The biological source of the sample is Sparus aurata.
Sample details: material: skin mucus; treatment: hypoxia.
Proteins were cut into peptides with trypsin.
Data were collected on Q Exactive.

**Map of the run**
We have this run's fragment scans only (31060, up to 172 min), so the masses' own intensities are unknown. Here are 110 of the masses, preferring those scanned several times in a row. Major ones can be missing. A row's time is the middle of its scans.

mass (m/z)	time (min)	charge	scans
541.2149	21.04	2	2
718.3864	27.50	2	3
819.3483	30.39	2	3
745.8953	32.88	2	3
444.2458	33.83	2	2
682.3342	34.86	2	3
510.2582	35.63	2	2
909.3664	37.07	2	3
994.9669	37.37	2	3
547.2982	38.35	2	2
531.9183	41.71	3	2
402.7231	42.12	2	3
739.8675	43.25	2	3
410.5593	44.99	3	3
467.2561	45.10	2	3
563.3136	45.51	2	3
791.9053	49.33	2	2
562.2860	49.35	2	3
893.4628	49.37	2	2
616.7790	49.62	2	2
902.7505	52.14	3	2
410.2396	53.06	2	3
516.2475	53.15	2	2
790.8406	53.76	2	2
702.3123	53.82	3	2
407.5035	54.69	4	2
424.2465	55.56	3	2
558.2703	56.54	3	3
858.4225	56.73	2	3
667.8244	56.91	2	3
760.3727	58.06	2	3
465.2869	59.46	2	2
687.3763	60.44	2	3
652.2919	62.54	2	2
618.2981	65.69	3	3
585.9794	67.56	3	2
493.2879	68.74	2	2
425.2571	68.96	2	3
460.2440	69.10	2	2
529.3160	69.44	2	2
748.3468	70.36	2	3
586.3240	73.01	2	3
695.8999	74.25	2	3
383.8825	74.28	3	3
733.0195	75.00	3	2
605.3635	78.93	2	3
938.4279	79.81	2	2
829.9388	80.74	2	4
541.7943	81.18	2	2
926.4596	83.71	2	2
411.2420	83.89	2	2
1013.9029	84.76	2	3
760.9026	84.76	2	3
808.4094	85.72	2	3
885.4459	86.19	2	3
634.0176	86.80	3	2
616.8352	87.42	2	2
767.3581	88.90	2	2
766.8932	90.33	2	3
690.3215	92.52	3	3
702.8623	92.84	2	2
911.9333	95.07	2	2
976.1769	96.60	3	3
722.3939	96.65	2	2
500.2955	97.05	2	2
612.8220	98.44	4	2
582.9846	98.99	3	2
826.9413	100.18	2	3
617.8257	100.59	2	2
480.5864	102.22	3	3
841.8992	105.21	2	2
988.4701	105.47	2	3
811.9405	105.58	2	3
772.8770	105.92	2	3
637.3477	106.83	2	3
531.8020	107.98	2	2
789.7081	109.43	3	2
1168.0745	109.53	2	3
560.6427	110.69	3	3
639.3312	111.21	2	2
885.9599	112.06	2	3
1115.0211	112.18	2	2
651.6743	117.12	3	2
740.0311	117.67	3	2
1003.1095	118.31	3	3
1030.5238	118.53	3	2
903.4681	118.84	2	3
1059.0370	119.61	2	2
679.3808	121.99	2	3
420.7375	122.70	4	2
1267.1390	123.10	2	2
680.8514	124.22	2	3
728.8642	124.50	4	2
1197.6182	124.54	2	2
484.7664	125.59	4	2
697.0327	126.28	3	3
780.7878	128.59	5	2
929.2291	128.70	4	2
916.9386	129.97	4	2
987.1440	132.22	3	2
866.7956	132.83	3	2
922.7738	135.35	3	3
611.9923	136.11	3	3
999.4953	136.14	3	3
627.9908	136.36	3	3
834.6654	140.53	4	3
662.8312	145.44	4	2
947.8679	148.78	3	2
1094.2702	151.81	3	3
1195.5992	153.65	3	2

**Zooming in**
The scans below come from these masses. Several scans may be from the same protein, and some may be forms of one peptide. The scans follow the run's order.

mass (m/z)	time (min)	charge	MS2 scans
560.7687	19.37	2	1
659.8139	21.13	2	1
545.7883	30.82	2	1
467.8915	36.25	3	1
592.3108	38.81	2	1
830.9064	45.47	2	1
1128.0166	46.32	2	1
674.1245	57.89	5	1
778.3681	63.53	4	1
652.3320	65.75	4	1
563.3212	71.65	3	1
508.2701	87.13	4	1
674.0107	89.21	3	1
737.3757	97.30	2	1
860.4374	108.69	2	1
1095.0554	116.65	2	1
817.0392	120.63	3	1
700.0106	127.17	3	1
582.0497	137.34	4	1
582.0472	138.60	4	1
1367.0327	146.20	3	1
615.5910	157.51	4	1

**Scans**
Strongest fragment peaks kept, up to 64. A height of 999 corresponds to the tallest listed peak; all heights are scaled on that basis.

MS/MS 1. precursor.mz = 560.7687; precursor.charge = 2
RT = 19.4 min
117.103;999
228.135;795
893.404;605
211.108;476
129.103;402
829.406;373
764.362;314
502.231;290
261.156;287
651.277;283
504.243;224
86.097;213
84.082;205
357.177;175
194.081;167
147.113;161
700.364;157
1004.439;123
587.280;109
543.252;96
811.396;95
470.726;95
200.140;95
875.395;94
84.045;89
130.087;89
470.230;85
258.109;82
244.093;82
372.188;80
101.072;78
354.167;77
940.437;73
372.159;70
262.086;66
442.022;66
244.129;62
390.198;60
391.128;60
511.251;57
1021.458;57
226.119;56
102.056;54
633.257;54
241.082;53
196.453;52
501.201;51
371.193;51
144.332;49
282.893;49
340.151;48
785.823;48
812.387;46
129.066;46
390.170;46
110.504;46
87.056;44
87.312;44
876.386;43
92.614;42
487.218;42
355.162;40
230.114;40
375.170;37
Assignments:
| m/z | ion |
|---|---|
| 147.11 | y1 |
| 261.16 | y2 |
| 390.20 | y3 |
| 504.24 | y4 |
| 651.28 | y5 |
| 764.36 | y6 |
| 893.40 | y7 |
| 1021.46 | y8 |
| 228.14 | b2 |
| 357.18 | b3 |
| 129.10 | y1-H2O |
| 130.09 | y1-NH3 |
| 244.13 | y2-NH3 |
| 372.19 | y3-H2O |
| 487.22 | y4-NH3 |
| 587.28 | y5-CH4SO |
| 700.36 | y6-CH4SO |
| 829.41 | y7-CH4SO |
| 875.40 | y7-H2O |
| 876.39 | y7-NH3 |
| 1004.44 | y8-NH3 |
| 502.23 | y8-H2O 2+ |
| 211.11 | b2-NH3 |
| 340.15 | b3-NH3 |
| 200.14 | a2 |
| 230.11 | int. QE-CO |
| 244.09 | int. NE |
| 258.11 | int. QE |
| 262.09 | int. M[Oxidation]N |
| 371.19 | int. QEL |
| 372.16 | int. ELM[Oxidation]-H2O |
| 375.17 | int. LM[Oxidation]N |
| 390.17 | int. ELM[Oxidation] |
| 391.13 | int. M[Oxidation]NE |
| 84.05 | immonium E-H2O |
| 84.08 | immonium K-NH3 |
| 86.10 | immonium L/I |
| 87.06 | immonium N |
| 101.07 | immonium Q |
| 102.06 | immonium E |
Suggested sequence: VQELM[Oxidation]NENK 0.99
Source protein: Kinectin 1 (KTN1, A0A671USY5)

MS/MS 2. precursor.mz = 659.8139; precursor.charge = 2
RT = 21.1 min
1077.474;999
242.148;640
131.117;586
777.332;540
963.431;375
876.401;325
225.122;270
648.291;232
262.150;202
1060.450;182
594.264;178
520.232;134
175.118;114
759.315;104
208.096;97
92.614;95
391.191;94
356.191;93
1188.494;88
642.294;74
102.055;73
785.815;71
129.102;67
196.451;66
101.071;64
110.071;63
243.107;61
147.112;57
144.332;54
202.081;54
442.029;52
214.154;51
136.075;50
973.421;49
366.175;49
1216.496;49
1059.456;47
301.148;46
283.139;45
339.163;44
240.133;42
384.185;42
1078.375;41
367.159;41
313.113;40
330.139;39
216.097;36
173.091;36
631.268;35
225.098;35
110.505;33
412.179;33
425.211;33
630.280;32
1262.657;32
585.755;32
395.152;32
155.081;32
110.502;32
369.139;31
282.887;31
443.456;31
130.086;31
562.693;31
Assignments:
| m/z | ion |
|---|---|
| 175.12 | y1 |
| 262.15 | y2 |
| 391.19 | y3 |
| 520.23 | y4 |
| 648.29 | y5 |
| 777.33 | y6 |
| 876.40 | y7 |
| 963.43 | y8 |
| 1077.47 | y9 |
| 242.15 | b2 |
| 356.19 | b3 |
| 630.28 | y5-H2O |
| 631.27 | y5-NH3 |
| 759.32 | y6-H2O |
| 1059.46 | y9-H2O |
| 1060.45 | y9-NH3 |
| 594.26 | y10-H2O 2+ |
| 225.12 | b2-NH3 |
| 339.16 | b3-NH3 |
| 425.21 | b4-H2O |
| 214.15 | a2 |
| 202.08 | int. NS |
| 243.11 | int. QN |
| 283.14 | int. NSV-H2O |
| 301.15 | int. NSV |
| 330.14 | int. QNS |
| 101.07 | immonium Q |
| 102.06 | immonium E |
Suggested sequence: LQNSVEQEESR 0.99
Source protein: Kinectin 1 (KTN1, A0A671USY5)

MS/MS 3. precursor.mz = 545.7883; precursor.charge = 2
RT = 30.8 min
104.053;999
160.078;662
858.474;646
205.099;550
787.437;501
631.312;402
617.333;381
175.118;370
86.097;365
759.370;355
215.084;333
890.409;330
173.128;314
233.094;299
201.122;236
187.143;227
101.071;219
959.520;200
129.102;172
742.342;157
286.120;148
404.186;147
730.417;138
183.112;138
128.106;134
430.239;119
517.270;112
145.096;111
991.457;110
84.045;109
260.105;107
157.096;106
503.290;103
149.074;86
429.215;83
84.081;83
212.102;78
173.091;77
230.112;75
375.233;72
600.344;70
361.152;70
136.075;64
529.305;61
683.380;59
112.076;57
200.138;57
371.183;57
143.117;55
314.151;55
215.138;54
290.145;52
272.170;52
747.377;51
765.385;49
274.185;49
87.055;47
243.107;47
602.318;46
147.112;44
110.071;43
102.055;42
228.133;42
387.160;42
Assignments:
| m/z | ion |
|---|---|
| 175.12 | y1 |
| 274.19 | y2 |
| 375.23 | y3 |
| 503.29 | y4 |
| 617.33 | y5 |
| 730.42 | y6 |
| 787.44 | y7 |
| 858.47 | y8 |
| 959.52 | y9 |
| 233.09 | b2 |
| 361.15 | b4 |
| 215.08 | b2-H2O |
| 286.12 | b3-H2O |
| 205.10 | a2 |
| 145.10 | int. TA-CO |
| 173.09 | int. TA |
| 200.14 | int. LN-CO |
| 212.10 | int. QT-H2O |
| 228.13 | int. LN |
| 230.11 | int. QT |
| 243.11 | int. NQ |
| 84.05 | immonium Q-NH3 |
| 86.10 | immonium L/I |
| 87.06 | immonium N |
| 101.07 | immonium Q |
| 104.05 | immonium M |
Suggested sequence: MTAGLNQTVR 0.99
Source protein: Kinectin 1 (KTN1, A0A671USY5)
Probable co-eluting peptide: VTMQNLNDR (2+), giving b2 201.12, y2 290.15, y3 404.19, y4 517.27, y5 631.31, y6 759.37, y7 890.41, y8 991.46

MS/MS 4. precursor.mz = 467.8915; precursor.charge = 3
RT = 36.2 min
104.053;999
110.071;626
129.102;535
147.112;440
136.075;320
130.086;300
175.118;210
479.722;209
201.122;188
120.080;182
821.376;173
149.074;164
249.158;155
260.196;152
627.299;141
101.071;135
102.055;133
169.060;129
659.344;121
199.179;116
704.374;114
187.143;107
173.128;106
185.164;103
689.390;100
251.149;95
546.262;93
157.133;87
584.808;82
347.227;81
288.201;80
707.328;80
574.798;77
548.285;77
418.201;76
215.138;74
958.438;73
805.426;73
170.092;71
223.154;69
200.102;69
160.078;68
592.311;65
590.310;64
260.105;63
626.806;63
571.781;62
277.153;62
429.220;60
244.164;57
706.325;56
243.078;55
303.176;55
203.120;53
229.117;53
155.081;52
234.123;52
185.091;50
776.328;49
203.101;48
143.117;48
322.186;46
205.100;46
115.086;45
Assignments:
| m/z | ion |
|---|---|
| 147.11 | y1 |
| 260.20 | y2 |
| 347.23 | y3 |
| 592.31 | y5 |
| 821.38 | y7 |
| 958.44 | y8 |
| 479.72 | y8 2+ |
| 571.78 | y10 2+ |
| 260.11 | b2 |
| 129.10 | y1-H2O |
| 130.09 | y1-NH3 |
| 626.81 | y11-H2O 2+ |
| 627.30 | y11-NH3 2+ |
| 243.08 | b2-NH3 |
| 173.13 | int. SL-CO |
| 200.10 | int. QA |
| 201.12 | int. SL |
| 223.15 | int. LH-CO |
| 251.15 | int. LH |
| 322.19 | int. ALH |
| 101.07 | immonium Q |
| 104.05 | immonium M |
| 110.07 | immonium H |
Suggested sequence: MQALHNDNMSLK 0.99
Source protein: Kinectin 1 (KTN1, A0A671USY5)

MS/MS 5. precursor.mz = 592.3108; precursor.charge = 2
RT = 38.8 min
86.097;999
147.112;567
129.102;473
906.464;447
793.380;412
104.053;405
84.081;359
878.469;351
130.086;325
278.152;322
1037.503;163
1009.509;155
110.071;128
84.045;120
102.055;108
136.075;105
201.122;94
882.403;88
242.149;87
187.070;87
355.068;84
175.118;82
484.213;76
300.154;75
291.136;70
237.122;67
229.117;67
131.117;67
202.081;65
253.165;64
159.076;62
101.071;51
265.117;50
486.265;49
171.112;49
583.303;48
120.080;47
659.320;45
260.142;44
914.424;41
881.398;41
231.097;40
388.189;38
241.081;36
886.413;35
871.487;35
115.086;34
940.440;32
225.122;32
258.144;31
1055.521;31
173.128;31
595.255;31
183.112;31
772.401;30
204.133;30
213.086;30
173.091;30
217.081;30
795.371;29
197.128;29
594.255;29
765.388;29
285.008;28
Assignments:
| m/z | ion |
|---|---|
| 147.11 | y1 |
| 278.15 | y2 |
| 914.42 | y8 |
| 486.27 | b4 |
| 793.38 | b7 |
| 906.46 | b8 |
| 1037.50 | b9 |
| 129.10 | y1-H2O |
| 130.09 | y1-NH3 |
| 260.14 | y2-H2O |
| 253.17 | b2-NH3 |
| 388.19 | b7-H2O 2+ |
| 765.39 | a7 |
| 878.47 | a8 |
| 1009.51 | a9 |
| 583.30 | precursor-H2O 2+ |
| 171.11 | int. GL |
| 217.08 | int. SE |
| 258.14 | int. SGL |
| 84.05 | immonium E-H2O |
| 84.08 | immonium K-NH3 |
| 86.10 | immonium L/I |
| 102.06 | immonium E |
| 104.05 | immonium M |
| 136.08 | immonium Y |
Suggested sequence: LRSEYSGLMK 0.99
Source protein: Kinectin 1 (KTN1, A0A671USY5)

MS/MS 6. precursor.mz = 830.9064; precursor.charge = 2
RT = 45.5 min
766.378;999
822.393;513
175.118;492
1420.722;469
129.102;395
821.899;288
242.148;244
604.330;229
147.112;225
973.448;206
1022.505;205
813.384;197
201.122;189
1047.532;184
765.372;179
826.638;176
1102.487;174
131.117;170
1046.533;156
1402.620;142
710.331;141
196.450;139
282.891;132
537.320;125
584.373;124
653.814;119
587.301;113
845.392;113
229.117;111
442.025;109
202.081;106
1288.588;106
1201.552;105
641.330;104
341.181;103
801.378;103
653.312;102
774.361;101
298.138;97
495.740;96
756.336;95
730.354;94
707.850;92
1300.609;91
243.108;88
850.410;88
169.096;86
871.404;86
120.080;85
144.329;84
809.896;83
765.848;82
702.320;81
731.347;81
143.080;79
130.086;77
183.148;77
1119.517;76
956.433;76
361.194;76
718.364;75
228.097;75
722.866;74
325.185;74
Against scan 2, the neutral mass is about 342.18 Da heavier. Recurring here: scan 2's b2 and y1. Shifted by that mass: that scan's y2 to 604.33 (y4 here), y6 to 1119.52 (y8 here).
Assignments:
| m/z | ion |
|---|---|
| 175.12 | y1 |
| 361.19 | y2 |
| 604.33 | y4 |
| 495.74 | y7 2+ |
| 1119.52 | y8 |
| 653.31 | y10 2+ |
| 710.33 | y11 2+ |
| 774.36 | y12 2+ |
| 242.15 | b2 |
| 1300.61 | b11 |
| 587.30 | y4-NH3 |
| 845.39 | y6-NH3 |
| 973.45 | y7-NH3 |
| 1102.49 | y8-NH3 |
| 1201.55 | y9-NH3 |
| 1288.59 | y10-NH3 |
| 1402.62 | y11-NH3 |
| 765.85 | y12-NH3 2+ |
| 821.90 | precursor-H2O 2+ |
| 822.39 | precursor-NH3 2+ |
| 653.81 | y10 2+ 13C |
Suggested sequence: LQNSVEQEESRWR 0.99
Source protein: Kinectin 1 (KTN1, A0A671USY5)

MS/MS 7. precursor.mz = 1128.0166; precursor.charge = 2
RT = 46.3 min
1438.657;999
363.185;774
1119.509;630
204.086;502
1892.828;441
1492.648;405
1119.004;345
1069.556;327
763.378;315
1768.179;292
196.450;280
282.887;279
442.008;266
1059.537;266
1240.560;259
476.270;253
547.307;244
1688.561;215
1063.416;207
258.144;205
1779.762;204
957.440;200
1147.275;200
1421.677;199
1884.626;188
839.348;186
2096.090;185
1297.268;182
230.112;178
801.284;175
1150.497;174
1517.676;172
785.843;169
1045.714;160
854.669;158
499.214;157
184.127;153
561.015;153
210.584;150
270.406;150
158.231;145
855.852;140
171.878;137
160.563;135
Assignments:
| m/z | ion |
|---|---|
| 363.19 | y3 |
| 476.27 | y4 |
| 547.31 | y5 |
| 763.38 | y7 |
| 1240.56 | y12 |
| 1438.66 | y14 |
| 1492.65 | b16 |
| 1779.76 | b19 |
| 1892.83 | b20 |
| 258.14 | y2-H2O |
| 499.21 | b6-H2O |
| 1119.00 | precursor-H2O 2+ |
| 1119.51 | precursor-NH3 2+ |
| 230.11 | int. TQ |
Suggested sequence: AAAESSATQPTPVSGDSEALSEK, carrying a sodium ion in place of a proton (+21.982 Da) at an undetermined site 0.40
Source protein: Kinectin 1 (KTN1, A0A671USY5), if the peptide is right

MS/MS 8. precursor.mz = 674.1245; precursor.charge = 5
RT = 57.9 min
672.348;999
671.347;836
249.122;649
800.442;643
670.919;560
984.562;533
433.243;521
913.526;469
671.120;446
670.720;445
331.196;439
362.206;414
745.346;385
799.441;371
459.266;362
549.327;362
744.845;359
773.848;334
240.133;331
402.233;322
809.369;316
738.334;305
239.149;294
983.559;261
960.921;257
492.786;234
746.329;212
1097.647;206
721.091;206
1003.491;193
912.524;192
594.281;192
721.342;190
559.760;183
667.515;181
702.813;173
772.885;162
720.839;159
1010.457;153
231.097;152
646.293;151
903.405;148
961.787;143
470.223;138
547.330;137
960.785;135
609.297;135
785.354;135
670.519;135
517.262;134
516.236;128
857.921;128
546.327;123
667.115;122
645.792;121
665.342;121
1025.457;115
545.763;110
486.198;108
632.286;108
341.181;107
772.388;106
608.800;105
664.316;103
Assignments:
| m/z | ion |
|---|---|
| 331.20 | y3 |
| 402.23 | y4 |
| 517.26 | y5 |
| 632.29 | y6 |
| 746.33 | y7 |
| 1025.46 | y10 |
| 645.79 | y12 2+ |
| 702.81 | y13 2+ |
| 738.33 | y14 2+ |
| 773.85 | y15 2+ |
| 516.24 | y15 3+ |
| 809.37 | y16 2+ |
| 903.41 | y18 2+ |
| 960.92 | y19 2+ |
| 1010.46 | y20 2+ |
| 960.79 | y28 3+ |
| 239.15 | b2-H2O |
| 240.13 | b2-NH3 |
| 341.18 | b3-NH3 |
| 470.22 | b4-NH3 |
| 559.76 | b10-NH3 2+ |
| 608.80 | b11-H2O 2+ |
| 609.30 | b11-NH3 2+ |
| 665.34 | b12-H2O 2+ |
| 772.39 | b14-H2O 2+ |
| 772.89 | b14-NH3 2+ |
| 670.52 | precursor-H2O 5+ |
| 670.72 | precursor-NH3 5+ |
| 646.29 | y12 2+ 13C |
| 670.92 | precursor-NH3 5+ 13C |
| 671.12 | precursor-NH3 5+ 13C2 |
Suggested sequence: QKTEPVDEAHVLVDSTAAANHQAAHNDDAPSK 0.90
Source protein: Kinectin 1 (KTN1, A0A671USY5)

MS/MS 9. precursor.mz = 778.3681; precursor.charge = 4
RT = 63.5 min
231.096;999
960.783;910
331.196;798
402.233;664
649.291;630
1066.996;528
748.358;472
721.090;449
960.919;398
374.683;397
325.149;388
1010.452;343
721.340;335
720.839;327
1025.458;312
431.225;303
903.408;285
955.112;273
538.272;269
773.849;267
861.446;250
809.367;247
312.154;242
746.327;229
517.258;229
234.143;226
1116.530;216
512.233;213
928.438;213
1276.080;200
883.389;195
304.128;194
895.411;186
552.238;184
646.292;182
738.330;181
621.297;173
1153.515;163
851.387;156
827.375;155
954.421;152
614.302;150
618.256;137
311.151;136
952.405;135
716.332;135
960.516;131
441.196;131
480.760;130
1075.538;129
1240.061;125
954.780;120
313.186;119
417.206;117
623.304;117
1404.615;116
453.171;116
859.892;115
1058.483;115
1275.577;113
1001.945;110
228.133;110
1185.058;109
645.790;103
Relative to scan 8, the neutral mass is about 256.14 Da lighter. The peaks in common include that scan's y12 2+, y14 2+, y15 2+, y16 2+, y18 2+, y19 2+, y20 2+ and y28 3+.
Assignments:
| m/z | ion |
|---|---|
| 234.14 | y2 |
| 331.20 | y3 |
| 402.23 | y4 |
| 517.26 | y5 |
| 746.33 | y7 |
| 883.39 | y8 |
| 954.42 | y9 |
| 1025.46 | y10 |
| 1153.52 | y11 |
| 645.79 | y12 2+ |
| 1404.62 | y13 |
| 738.33 | y14 2+ |
| 773.85 | y15 2+ |
| 809.37 | y16 2+ |
| 859.89 | y17 2+ |
| 903.41 | y18 2+ |
| 960.92 | y19 2+ |
| 1010.45 | y20 2+ |
| 1067.00 | y21 2+ |
| 1116.53 | y22 2+ |
| 1185.06 | y23 2+ |
| 895.41 | y26 3+ |
| 928.44 | y27 3+ |
| 960.78 | y28 3+ |
| 720.84 | y28 4+ |
| 231.10 | b2 |
| 313.19 | y3-H2O |
| 952.41 | y19-NH3 2+ |
| 1001.95 | y20-NH3 2+ |
| 1058.48 | y21-NH3 2+ |
| 312.15 | int. PVD |
| 441.20 | int. EPVD |
| 453.17 | int. DEAH |
| 512.23 | int. PVDEA |
| 649.29 | int. PVDEAH |
| 721.09 | y28 4+ 13C |
| 721.34 | y28 4+ 13C2 |
Suggested sequence: TEPVDEAHVLVDSTAAANHQAAHNDDAPSK 0.99
Source protein: Kinectin 1 (KTN1, A0A671USY5)

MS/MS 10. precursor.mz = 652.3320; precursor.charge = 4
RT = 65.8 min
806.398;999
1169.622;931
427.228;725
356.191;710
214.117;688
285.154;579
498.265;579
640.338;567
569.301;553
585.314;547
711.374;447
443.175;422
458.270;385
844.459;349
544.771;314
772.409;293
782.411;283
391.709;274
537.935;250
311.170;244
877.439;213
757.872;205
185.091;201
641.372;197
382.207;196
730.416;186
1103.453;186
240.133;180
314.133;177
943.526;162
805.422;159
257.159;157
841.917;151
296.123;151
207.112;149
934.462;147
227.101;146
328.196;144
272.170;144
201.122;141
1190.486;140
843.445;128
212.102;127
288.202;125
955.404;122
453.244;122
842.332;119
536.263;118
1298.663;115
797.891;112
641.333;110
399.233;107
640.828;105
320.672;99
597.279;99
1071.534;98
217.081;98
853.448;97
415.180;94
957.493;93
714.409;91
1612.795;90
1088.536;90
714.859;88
Assignments:
| m/z | ion |
|---|---|
| 458.27 | y4 |
| 730.42 | y7 |
| 844.46 | y8 |
| 943.53 | y9 |
| 1169.62 | y11 |
| 585.31 | y11 2+ |
| 1298.66 | y12 |
| 757.87 | y14 2+ |
| 806.40 | y15 2+ |
| 537.94 | y15 3+ |
| 841.92 | y16 2+ |
| 877.44 | y17 2+ |
| 214.12 | b3 |
| 285.15 | b4 |
| 356.19 | b5 |
| 427.23 | b6 |
| 498.27 | b7 |
| 569.30 | b8 |
| 640.34 | b9 |
| 711.37 | b10 |
| 782.41 | b11 |
| 853.45 | b12 |
| 328.20 | y6-H2O 2+ |
| 640.83 | y12-H2O 2+ |
| 797.89 | y15-NH3 2+ |
| 257.16 | a4 |
| 399.23 | a6 |
| 185.09 | int. PS |
| 217.08 | int. SE |
| 227.10 | int. EP |
| 240.13 | int. AAP |
| 296.12 | int. PSE-H2O |
| 311.17 | int. AAAP |
| 314.13 | int. PSE |
| 443.18 | int. PSEE |
| 641.33 | y12-H2O 2+ 13C |
Suggested sequence: AAAAAAAAAAAAAAPSEEPEVNGSKPVSR 0.99
Source protein: Kinectin 1 (KTN1, A0A671USY5)

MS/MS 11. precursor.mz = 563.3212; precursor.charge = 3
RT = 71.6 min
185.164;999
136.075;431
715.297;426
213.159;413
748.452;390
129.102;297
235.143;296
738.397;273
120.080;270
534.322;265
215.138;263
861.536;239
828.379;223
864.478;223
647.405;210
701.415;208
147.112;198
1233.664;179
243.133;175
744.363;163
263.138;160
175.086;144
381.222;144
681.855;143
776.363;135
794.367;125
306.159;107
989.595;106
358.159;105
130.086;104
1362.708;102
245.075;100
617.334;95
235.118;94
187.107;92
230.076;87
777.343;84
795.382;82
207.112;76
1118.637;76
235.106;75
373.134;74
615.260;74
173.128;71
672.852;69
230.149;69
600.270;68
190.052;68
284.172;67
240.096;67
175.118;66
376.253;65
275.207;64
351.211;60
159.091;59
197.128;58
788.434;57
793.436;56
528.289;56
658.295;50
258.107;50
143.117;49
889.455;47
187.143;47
Assignments:
| m/z | ion |
|---|---|
| 147.11 | y1 |
| 275.21 | y2 |
| 376.25 | y3 |
| 534.32 | y5 |
| 647.41 | y6 |
| 748.45 | y7 |
| 861.54 | y8 |
| 989.60 | y9 |
| 1118.64 | y10 |
| 1233.66 | y11 |
| 617.33 | y11 2+ |
| 1362.71 | y12 |
| 681.86 | y12 2+ |
| 738.40 | y13 2+ |
| 213.16 | b2 |
| 129.10 | y1-H2O |
| 130.09 | y1-NH3 |
| 230.15 | y4-H2O 2+ |
| 672.85 | y12-H2O 2+ |
| 185.16 | a2 |
| 187.14 | int. LT-CO |
| 197.13 | int. LT-H2O |
| 215.14 | int. LT |
| 240.10 | int. EQ-H2O |
| 243.13 | int. IE |
| 245.08 | int. ED |
| 258.11 | int. EQ |
| 358.16 | int. IED |
| 373.13 | int. DEQ |
Suggested sequence: IVIEDEQLTLGTTKK 0.99
Source protein: Twinfilin-1 (TWF1, A0A671YCK4)

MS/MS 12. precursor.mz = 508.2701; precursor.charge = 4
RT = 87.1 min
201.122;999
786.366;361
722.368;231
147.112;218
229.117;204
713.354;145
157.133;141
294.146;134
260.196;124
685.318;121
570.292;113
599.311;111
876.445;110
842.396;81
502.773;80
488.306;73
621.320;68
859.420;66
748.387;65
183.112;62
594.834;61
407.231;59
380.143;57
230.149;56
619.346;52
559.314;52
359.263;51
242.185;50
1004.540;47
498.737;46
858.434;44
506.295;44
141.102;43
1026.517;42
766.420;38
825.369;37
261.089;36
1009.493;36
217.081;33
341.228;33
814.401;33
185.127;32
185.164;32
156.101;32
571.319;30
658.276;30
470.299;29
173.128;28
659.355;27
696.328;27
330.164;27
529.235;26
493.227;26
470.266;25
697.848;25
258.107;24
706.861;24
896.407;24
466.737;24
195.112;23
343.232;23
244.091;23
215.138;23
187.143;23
Assignments:
| m/z | ion |
|---|---|
| 147.11 | y1 |
| 260.20 | y2 |
| 359.26 | y3 |
| 488.31 | y4 |
| 619.35 | y5 |
| 748.39 | y6 |
| 876.45 | y7 |
| 1004.54 | y8 |
| 502.77 | y8 2+ |
| 559.31 | y9 2+ |
| 594.83 | y10 2+ |
| 659.36 | y11 2+ |
| 185.13 | b2 |
| 341.23 | b3 |
| 470.27 | b4 |
| 599.31 | b5 |
| 713.35 | b6 |
| 842.40 | b7 |
| 1026.52 | b9 |
| 242.19 | y2-H2O |
| 470.30 | y4-H2O |
| 858.43 | y7-H2O |
| 859.42 | y7-NH3 |
| 696.33 | b6-NH3 |
| 825.37 | b7-NH3 |
| 896.41 | b8-NH3 |
| 1009.49 | b9-NH3 |
| 697.85 | b12-NH3 2+ |
| 157.13 | a2 |
| 571.32 | a5 |
| 814.40 | a7 |
| 529.24 | int. REEN |
Suggested sequence: ALREENEALKQEMEVIK 0.99
Source protein: Kinectin 1 (KTN1, A0A671USY5)

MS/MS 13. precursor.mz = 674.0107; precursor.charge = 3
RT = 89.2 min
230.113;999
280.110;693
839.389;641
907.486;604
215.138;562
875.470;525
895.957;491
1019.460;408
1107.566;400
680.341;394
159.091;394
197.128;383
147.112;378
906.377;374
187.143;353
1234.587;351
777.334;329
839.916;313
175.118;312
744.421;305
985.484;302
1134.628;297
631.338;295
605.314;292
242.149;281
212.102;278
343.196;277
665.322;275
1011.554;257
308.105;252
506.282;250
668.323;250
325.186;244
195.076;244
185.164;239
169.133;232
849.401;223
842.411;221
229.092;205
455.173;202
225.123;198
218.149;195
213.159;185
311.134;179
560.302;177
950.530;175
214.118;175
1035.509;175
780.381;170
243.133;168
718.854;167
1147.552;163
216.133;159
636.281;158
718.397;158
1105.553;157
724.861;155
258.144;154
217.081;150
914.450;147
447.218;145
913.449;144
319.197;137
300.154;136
Assignments:
| m/z | ion |
|---|---|
| 175.12 | y1 |
| 777.33 | y6 |
| 906.38 | y7 |
| 1019.46 | y8 |
| 1147.55 | y9 |
| 1234.59 | y10 |
| 724.86 | y12 2+ |
| 895.96 | y15 2+ |
| 230.11 | b2 |
| 343.20 | b3 |
| 780.38 | y13-NH3 2+ |
| 212.10 | b2-H2O |
| 325.19 | b3-H2O |
| 914.45 | b16-H2O 2+ |
Suggested sequence: TQLTQTLSKLETEENER 0.99
Source protein: Kinectin 1 (KTN1, A0A671USY5)

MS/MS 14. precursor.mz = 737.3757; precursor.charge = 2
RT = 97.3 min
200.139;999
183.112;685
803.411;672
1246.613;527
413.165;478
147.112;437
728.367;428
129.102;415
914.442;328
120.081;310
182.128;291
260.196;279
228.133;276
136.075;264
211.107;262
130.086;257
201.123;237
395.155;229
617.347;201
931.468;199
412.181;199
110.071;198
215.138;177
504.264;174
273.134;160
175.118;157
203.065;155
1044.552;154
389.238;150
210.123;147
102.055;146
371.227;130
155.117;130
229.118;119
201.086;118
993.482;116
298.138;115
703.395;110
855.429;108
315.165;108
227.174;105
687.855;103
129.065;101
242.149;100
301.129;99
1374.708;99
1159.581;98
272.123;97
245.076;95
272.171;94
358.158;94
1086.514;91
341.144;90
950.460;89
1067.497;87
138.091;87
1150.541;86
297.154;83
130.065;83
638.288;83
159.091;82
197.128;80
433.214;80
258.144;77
Assignments:
| m/z | ion |
|---|---|
| 147.11 | y1 |
| 260.20 | y2 |
| 389.24 | y3 |
| 504.26 | y4 |
| 617.35 | y5 |
| 803.41 | y7 |
| 931.47 | y8 |
| 1044.55 | y9 |
| 1159.58 | y10 |
| 1246.61 | y11 |
| 228.13 | b2 |
| 315.17 | b3 |
| 129.10 | y1-H2O |
| 130.09 | y1-NH3 |
| 371.23 | y3-H2O |
| 914.44 | y8-NH3 |
| 210.12 | b2-H2O |
| 211.11 | b2-NH3 |
| 297.15 | b3-H2O |
| 298.14 | b3-NH3 |
| 412.18 | b4-H2O |
| 413.17 | b4-NH3 |
| 1067.50 | b10-H2O |
| 200.14 | a2 |
| 201.12 | int. DL-CO |
| 203.07 | int. SD |
| 229.12 | int. DL |
| 242.15 | int. LQ |
| 245.08 | int. DE |
| 358.16 | int. ELD |
| 102.06 | immonium E |
Suggested sequence: QVSDLQGELDELK 0.99
Source protein: Kinectin 1 (KTN1, A0A671USY5)

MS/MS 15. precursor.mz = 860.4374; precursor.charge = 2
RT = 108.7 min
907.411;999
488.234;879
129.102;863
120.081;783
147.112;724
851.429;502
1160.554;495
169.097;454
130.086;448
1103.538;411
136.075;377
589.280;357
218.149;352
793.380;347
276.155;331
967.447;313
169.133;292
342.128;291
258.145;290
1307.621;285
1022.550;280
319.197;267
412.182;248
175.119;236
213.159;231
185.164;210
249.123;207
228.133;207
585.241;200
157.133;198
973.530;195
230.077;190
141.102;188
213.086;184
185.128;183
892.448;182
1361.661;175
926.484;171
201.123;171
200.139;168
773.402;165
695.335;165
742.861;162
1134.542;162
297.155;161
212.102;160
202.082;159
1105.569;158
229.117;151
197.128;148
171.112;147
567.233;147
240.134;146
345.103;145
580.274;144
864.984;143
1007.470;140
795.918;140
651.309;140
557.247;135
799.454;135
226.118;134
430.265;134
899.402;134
Assignments:
| m/z | ion |
|---|---|
| 147.11 | y1 |
| 218.15 | y2 |
| 319.20 | y3 |
| 1022.55 | y9 |
| 795.92 | y15 2+ |
| 585.24 | b6 |
| 129.10 | y1-H2O |
| 130.09 | y1-NH3 |
| 200.14 | y2-H2O |
| 201.12 | y2-NH3 |
| 567.23 | b6-H2O |
| 742.86 | b14-H2O 2+ |
| 249.12 | a2 |
| 557.25 | a6 |
| 851.43 | precursor-H2O 2+ |
| 120.08 | immonium F |
Suggested sequence: EFGGGHIKDEIFATAK 0.90
Source protein: Twinfilin-1 (TWF1, A0A671YCK4)

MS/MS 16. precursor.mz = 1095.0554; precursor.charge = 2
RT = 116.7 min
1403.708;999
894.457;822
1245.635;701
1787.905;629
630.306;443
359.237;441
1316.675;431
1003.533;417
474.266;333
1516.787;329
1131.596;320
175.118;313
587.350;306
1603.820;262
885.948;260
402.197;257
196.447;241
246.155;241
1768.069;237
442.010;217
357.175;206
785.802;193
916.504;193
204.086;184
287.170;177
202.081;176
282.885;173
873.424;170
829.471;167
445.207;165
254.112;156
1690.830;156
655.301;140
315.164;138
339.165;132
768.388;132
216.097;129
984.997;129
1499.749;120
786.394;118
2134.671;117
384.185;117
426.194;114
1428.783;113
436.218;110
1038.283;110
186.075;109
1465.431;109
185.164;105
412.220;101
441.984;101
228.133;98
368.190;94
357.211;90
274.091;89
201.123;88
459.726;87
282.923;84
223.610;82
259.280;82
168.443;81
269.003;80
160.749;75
Assignments:
| m/z | ion |
|---|---|
| 175.12 | y1 |
| 246.16 | y2 |
| 359.24 | y3 |
| 474.27 | y4 |
| 587.35 | y5 |
| 829.47 | y7 |
| 916.50 | y8 |
| 1003.53 | y9 |
| 1131.60 | y10 |
| 1245.64 | y11 |
| 1316.68 | y12 |
| 1403.71 | y13 |
| 1516.79 | y14 |
| 1603.82 | y15 |
| 1787.91 | y17 |
| 894.46 | y17 2+ |
| 202.08 | b3 |
| 315.16 | b4 |
| 402.20 | b5 |
| 786.39 | b9 |
| 873.42 | b10 |
| 1499.75 | y14-NH3 |
| 885.95 | y17-NH3 2+ |
| 384.19 | b5-H2O |
| 655.30 | b8-H2O |
| 768.39 | b9-H2O |
| 287.17 | a4 |
| 201.12 | int. LS |
| 216.10 | int. QS |
| 228.13 | int. GGL |
Suggested sequence: SGGLSPSSLSANQSSEILDIAR 0.99
Source protein: E3 ubiquitin-protein ligase (HECTD1, A0A671UDV7)

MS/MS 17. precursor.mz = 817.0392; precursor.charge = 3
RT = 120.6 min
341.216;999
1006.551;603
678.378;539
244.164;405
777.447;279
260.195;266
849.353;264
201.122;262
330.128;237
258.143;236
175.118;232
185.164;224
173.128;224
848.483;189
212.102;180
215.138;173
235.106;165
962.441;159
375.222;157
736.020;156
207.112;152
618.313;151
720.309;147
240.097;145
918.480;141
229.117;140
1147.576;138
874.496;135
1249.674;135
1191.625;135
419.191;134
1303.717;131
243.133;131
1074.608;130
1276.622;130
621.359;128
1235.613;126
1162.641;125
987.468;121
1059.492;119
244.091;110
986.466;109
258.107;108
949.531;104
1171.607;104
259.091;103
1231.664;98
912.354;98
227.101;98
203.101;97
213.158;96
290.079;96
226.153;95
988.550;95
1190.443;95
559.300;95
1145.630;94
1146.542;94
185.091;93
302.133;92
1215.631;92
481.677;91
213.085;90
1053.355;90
Assignments:
| m/z | ion |
|---|---|
| 260.20 | y2 |
| 375.22 | y3 |
| 621.36 | y5 |
| 678.38 | y6 |
| 777.45 | y7 |
| 848.48 | y8 |
| 949.53 | y9 |
| 1006.55 | y10 |
| 1162.64 | y12 |
| 1249.67 | y13 |
| 203.10 | b2 |
| 1053.36 | b9 |
| 988.55 | y10-H2O |
| 1231.66 | y13-H2O |
| 185.09 | b2-H2O |
| 258.14 | int. VGT |
| 419.19 | int. GFVD |
Suggested sequence: TTC[Carbamidomethyl]ESGEQC[Carbamidomethyl]FSGVGTAVGFVDIK 0.99
Source protein: Lymphocyte antigen-6, epidermis (spaca4l, A0A671X4Y4)

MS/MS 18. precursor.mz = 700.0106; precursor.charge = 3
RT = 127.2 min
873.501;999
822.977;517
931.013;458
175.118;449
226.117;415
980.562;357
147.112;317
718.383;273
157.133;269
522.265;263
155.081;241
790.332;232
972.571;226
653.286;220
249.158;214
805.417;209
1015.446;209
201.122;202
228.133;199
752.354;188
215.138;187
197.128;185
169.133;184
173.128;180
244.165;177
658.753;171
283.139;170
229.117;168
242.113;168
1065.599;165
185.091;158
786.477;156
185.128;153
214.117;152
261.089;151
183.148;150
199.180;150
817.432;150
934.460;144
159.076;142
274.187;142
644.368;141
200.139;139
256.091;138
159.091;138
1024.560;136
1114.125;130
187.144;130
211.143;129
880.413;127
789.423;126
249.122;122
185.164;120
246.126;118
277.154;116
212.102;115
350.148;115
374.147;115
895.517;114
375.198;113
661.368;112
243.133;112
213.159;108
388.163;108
Assignments:
| m/z | ion |
|---|---|
| 147.11 | y1 |
| 375.20 | y3 |
| 522.27 | y4 |
| 718.38 | y6 |
| 805.42 | y7 |
| 934.46 | y8 |
| 277.15 | b2 |
| 249.16 | a2 |
Suggested sequence: LYTLDVMEAQESPVFNNK 0.90
Source protein: Vacuolar protein-sorting-associated protein 25 (VPS25, A0A671YDV4)
Probable co-eluting peptide: VQC[Carbamidomethyl]SLSDPQLVSGALIDVAK (3+), giving b2 228.13, b3 388.16, b7 790.33, y9 873.50, y10 972.57, b9 1015.45

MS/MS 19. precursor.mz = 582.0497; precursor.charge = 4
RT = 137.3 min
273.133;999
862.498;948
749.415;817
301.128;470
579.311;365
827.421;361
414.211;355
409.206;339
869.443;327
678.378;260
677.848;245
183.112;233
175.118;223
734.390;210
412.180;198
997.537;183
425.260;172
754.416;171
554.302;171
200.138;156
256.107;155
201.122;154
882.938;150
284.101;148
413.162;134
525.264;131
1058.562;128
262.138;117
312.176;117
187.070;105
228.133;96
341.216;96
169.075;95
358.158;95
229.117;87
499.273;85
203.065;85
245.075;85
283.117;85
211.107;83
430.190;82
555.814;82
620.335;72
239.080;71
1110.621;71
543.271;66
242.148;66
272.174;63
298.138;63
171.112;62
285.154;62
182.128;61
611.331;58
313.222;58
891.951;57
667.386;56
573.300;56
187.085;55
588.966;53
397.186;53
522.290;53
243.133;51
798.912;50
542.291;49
Assignments:
| m/z | ion |
|---|---|
| 175.12 | y1 |
| 312.18 | y2 |
| 425.26 | y3 |
| 554.30 | y4 |
| 667.39 | y5 |
| 754.42 | y6 |
| 869.44 | y7 |
| 997.54 | y8 |
| 499.27 | y8 2+ |
| 1110.62 | y9 |
| 555.81 | y9 2+ |
| 620.34 | y10 2+ |
| 677.85 | y11 2+ |
| 734.39 | y12 2+ |
| 798.91 | y13 2+ |
| 827.42 | y14 2+ |
| 228.13 | b2 |
| 430.19 | b4 |
| 543.27 | b5 |
| 611.33 | y10-H2O 2+ |
| 882.94 | y15-NH3 2+ |
| 211.11 | b2-NH3 |
| 298.14 | b3-NH3 |
| 412.18 | b4-H2O |
| 413.16 | b4-NH3 |
| 525.26 | b5-H2O |
| 200.14 | a2 |
| 358.16 | int. ELD |
Suggested sequence: QVSDLQGELDELKDSLELHR as its M+1 isotope 0.98
Source protein: Kinectin 1 (KTN1, A0A671USY5)

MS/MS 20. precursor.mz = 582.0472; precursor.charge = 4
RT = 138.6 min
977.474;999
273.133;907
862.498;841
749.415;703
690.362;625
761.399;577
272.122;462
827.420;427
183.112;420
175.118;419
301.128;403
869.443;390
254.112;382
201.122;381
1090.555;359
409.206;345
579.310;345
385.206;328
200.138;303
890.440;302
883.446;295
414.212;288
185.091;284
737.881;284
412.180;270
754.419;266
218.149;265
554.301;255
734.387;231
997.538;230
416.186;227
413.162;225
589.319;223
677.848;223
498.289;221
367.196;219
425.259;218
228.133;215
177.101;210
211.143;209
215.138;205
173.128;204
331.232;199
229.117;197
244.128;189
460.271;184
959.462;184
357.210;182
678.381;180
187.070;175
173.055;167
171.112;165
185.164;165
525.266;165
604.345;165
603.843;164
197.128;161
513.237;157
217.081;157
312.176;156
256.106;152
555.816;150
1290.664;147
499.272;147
Assignments:
| m/z | ion |
|---|---|
| 175.12 | y1 |
| 312.18 | y2 |
| 425.26 | y3 |
| 554.30 | y4 |
| 754.42 | y6 |
| 869.44 | y7 |
| 997.54 | y8 |
| 499.27 | y8 2+ |
| 555.82 | y9 2+ |
| 677.85 | y11 2+ |
| 734.39 | y12 2+ |
| 827.42 | y14 2+ |
| 228.13 | b2 |
| 412.18 | b4-H2O |
| 413.16 | b4-NH3 |
| 525.27 | b5-H2O |
| 200.14 | a2 |
| 357.21 | int. LKD |
Suggested sequence: QVSDLQGELDELKDSLELHR as its M+1 isotope 0.90; alternatively QVSDLQ[Deamidated]GELDELKDSLELHR 0.05
Source protein: Kinectin 1 (KTN1, A0A671USY5)

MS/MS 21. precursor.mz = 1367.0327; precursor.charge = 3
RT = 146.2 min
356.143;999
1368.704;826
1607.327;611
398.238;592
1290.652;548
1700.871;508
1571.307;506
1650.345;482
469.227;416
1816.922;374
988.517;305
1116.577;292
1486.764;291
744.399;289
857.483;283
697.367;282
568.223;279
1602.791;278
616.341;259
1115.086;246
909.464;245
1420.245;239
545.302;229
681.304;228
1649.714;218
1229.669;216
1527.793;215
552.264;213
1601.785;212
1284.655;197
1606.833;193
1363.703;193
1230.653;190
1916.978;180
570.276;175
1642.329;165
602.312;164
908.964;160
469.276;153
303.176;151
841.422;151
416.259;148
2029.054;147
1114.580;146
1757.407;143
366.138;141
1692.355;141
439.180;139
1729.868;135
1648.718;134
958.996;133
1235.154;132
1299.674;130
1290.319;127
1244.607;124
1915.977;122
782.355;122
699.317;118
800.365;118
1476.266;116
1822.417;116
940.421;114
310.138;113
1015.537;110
Assignments:
| m/z | ion |
|---|---|
| 303.18 | y3 |
| 416.26 | y4 |
| 545.30 | y5 |
| 616.34 | y6 |
| 744.40 | y7 |
| 857.48 | y8 |
| 988.52 | y9 |
| 1116.58 | y10 |
| 1229.67 | y11 |
| 1486.76 | y13 |
| 1601.79 | y14 |
| 1729.87 | y15 |
| 1816.92 | y16 |
| 908.96 | y16 2+ |
| 1915.98 | y17 |
| 2029.05 | y18 |
| 1114.58 | y20 2+ |
| 1235.15 | y22 2+ |
| 1299.67 | y23 2+ |
| 1363.70 | y24 2+ |
| 1420.25 | y25 2+ |
| 1527.79 | y27 2+ |
| 1571.31 | y28 2+ |
| 1606.83 | y29 2+ |
| 1650.35 | y30 2+ |
| 1700.87 | y31 2+ |
| 1757.41 | y32 2+ |
| 1290.32 | y35 3+ |
| 699.32 | b6 |
| 800.37 | b7 |
| 1290.65 | y23-H2O 2+ |
| 1692.36 | y31-NH3 2+ |
| 310.14 | b3-H2O |
| 439.18 | b4-H2O |
| 568.22 | b5-H2O |
| 681.30 | b6-H2O |
| 782.36 | b7-H2O |
| 940.42 | b9-H2O |
| 356.14 | int. PEE |
| 469.23 | int. PEEL |
| 570.28 | int. PEELT |
| 909.46 | y16 2+ 13C |
| 1115.09 | y20 2+ 13C |
| 1602.79 | y14 13C |
| 1607.33 | y29 2+ 13C |
| 1916.98 | y17 13C |
Suggested sequence: ETPEELTSASSQLQELQAQLVSKDQEIQMLQAELGAR 0.90
Source protein: Kinectin 1 (KTN1, A0A671USY5)
Probable co-eluting peptide: ALDVNPYQTNLVASGGNESEIYIWDMNNFGSPMAPGPK (3+), giving y4 398.24, y5 469.28, y7 697.37, y9 841.42, y15 1648.72

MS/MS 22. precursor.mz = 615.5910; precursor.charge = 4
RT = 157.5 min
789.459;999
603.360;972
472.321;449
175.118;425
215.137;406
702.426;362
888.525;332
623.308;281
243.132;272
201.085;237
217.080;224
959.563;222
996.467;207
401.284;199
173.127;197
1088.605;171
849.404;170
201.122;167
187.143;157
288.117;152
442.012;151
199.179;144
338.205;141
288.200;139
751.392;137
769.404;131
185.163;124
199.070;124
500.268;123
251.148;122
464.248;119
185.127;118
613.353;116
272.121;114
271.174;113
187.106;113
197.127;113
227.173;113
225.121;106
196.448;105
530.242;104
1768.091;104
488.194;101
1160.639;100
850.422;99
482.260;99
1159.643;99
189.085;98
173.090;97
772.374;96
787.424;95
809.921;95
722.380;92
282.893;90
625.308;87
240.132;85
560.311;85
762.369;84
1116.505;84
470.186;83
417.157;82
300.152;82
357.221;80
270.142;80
Assignments:
| m/z | ion |
|---|---|
| 175.12 | y1 |
| 288.20 | y2 |
| 401.28 | y3 |
| 472.32 | y4 |
| 603.36 | y5 |
| 702.43 | y6 |
| 789.46 | y7 |
| 888.53 | y8 |
| 959.56 | y9 |
| 1088.61 | y10 |
| 1159.64 | y11 |
| 243.13 | b2 |
| 500.27 | b5 |
| 613.35 | b6 |
| 271.17 | y2-NH3 |
| 225.12 | b2-H2O |
| 338.21 | b3-H2O |
| 482.26 | b5-H2O |
| 769.40 | b8-H2O |
| 215.14 | a2 |
| 173.09 | int. EA-CO |
| 173.13 | int. LS-CO |
| 185.13 | int. LA |
| 187.11 | int. VS |
| 189.09 | int. SE-CO |
| 199.07 | int. SE-H2O |
| 199.18 | int. LL-CO |
| 201.09 | int. EA |
| 201.12 | int. LS |
| 217.08 | int. SE |
| 227.17 | int. LL |
| 272.12 | int. AEA |
| 288.12 | int. SEA |
| 300.15 | int. EAV |
| 417.16 | int. SEAE |
| 1160.64 | y11 13C |
Suggested sequence: ELLSGLSSLALSEAEAVSVMALLR 0.99
Source protein: Kinectin 1 (KTN1, A0A671USY5)

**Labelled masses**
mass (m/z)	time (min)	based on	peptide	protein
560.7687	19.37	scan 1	VQELM[Oxidation]NENK	KTN1
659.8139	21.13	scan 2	LQNSVEQEESR	KTN1
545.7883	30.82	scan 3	MTAGLNQTVR	KTN1
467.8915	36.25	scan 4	MQALHNDNMSLK	KTN1
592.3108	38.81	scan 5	LRSEYSGLMK	KTN1
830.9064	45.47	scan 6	LQNSVEQEESRWR	KTN1
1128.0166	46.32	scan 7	AAAESSATQPTPVSGDSEALSEK, carrying a sodium ion in place of a proton (+21.982 Da) at an undetermined site (only a guess)	KTN1, if the peptide is right
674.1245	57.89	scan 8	QKTEPVDEAHVLVDSTAAANHQAAHNDDAPSK	KTN1
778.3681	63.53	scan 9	TEPVDEAHVLVDSTAAANHQAAHNDDAPSK	KTN1
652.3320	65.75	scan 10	AAAAAAAAAAAAAAPSEEPEVNGSKPVSR	KTN1
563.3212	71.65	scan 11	IVIEDEQLTLGTTKK	TWF1
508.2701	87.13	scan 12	ALREENEALKQEMEVIK	KTN1
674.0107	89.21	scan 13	TQLTQTLSKLETEENER	KTN1
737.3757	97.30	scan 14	QVSDLQGELDELK	KTN1
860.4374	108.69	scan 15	EFGGGHIKDEIFATAK	TWF1
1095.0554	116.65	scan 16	SGGLSPSSLSANQSSEILDIAR	HECTD1
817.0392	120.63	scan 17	TTC[Carbamidomethyl]ESGEQC[Carbamidomethyl]FSGVGTAVGFVDIK	spaca4l
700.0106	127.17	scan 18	LYTLDVMEAQESPVFNNK	VPS25
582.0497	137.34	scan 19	QVSDLQGELDELKDSLELHR as its M+1 isotope	KTN1
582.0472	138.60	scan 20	QVSDLQGELDELKDSLELHR as its M+1 isotope	KTN1
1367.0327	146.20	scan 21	ETPEELTSASSQLQELQAQLVSKDQEIQMLQAELGAR	KTN1
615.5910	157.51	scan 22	ELLSGLSSLALSEAEAVSVMALLR	KTN1

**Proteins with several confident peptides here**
- Scans 1, 2, 3, 4, 5, 6, 8, 9, 10, 12, 13, 14, 19, 20, 21 and 22: 15 peptides of Kinectin 1 (KTN1, A0A671USY5). These scans cover residues 147-175, 278-309, 330-353, 491-500, 624-632, 690-701, 758-774, 843-879, 914-933, 1033-1045, 1139-1155 and 1205-1214 of its 1242 residues. Scan 7 may belong here too.
- Scans 11 and 15: 2 peptides of Twinfilin-1 (TWF1, A0A671YCK4). These scans cover residues 31-45 and 112-127 of its 350 residues.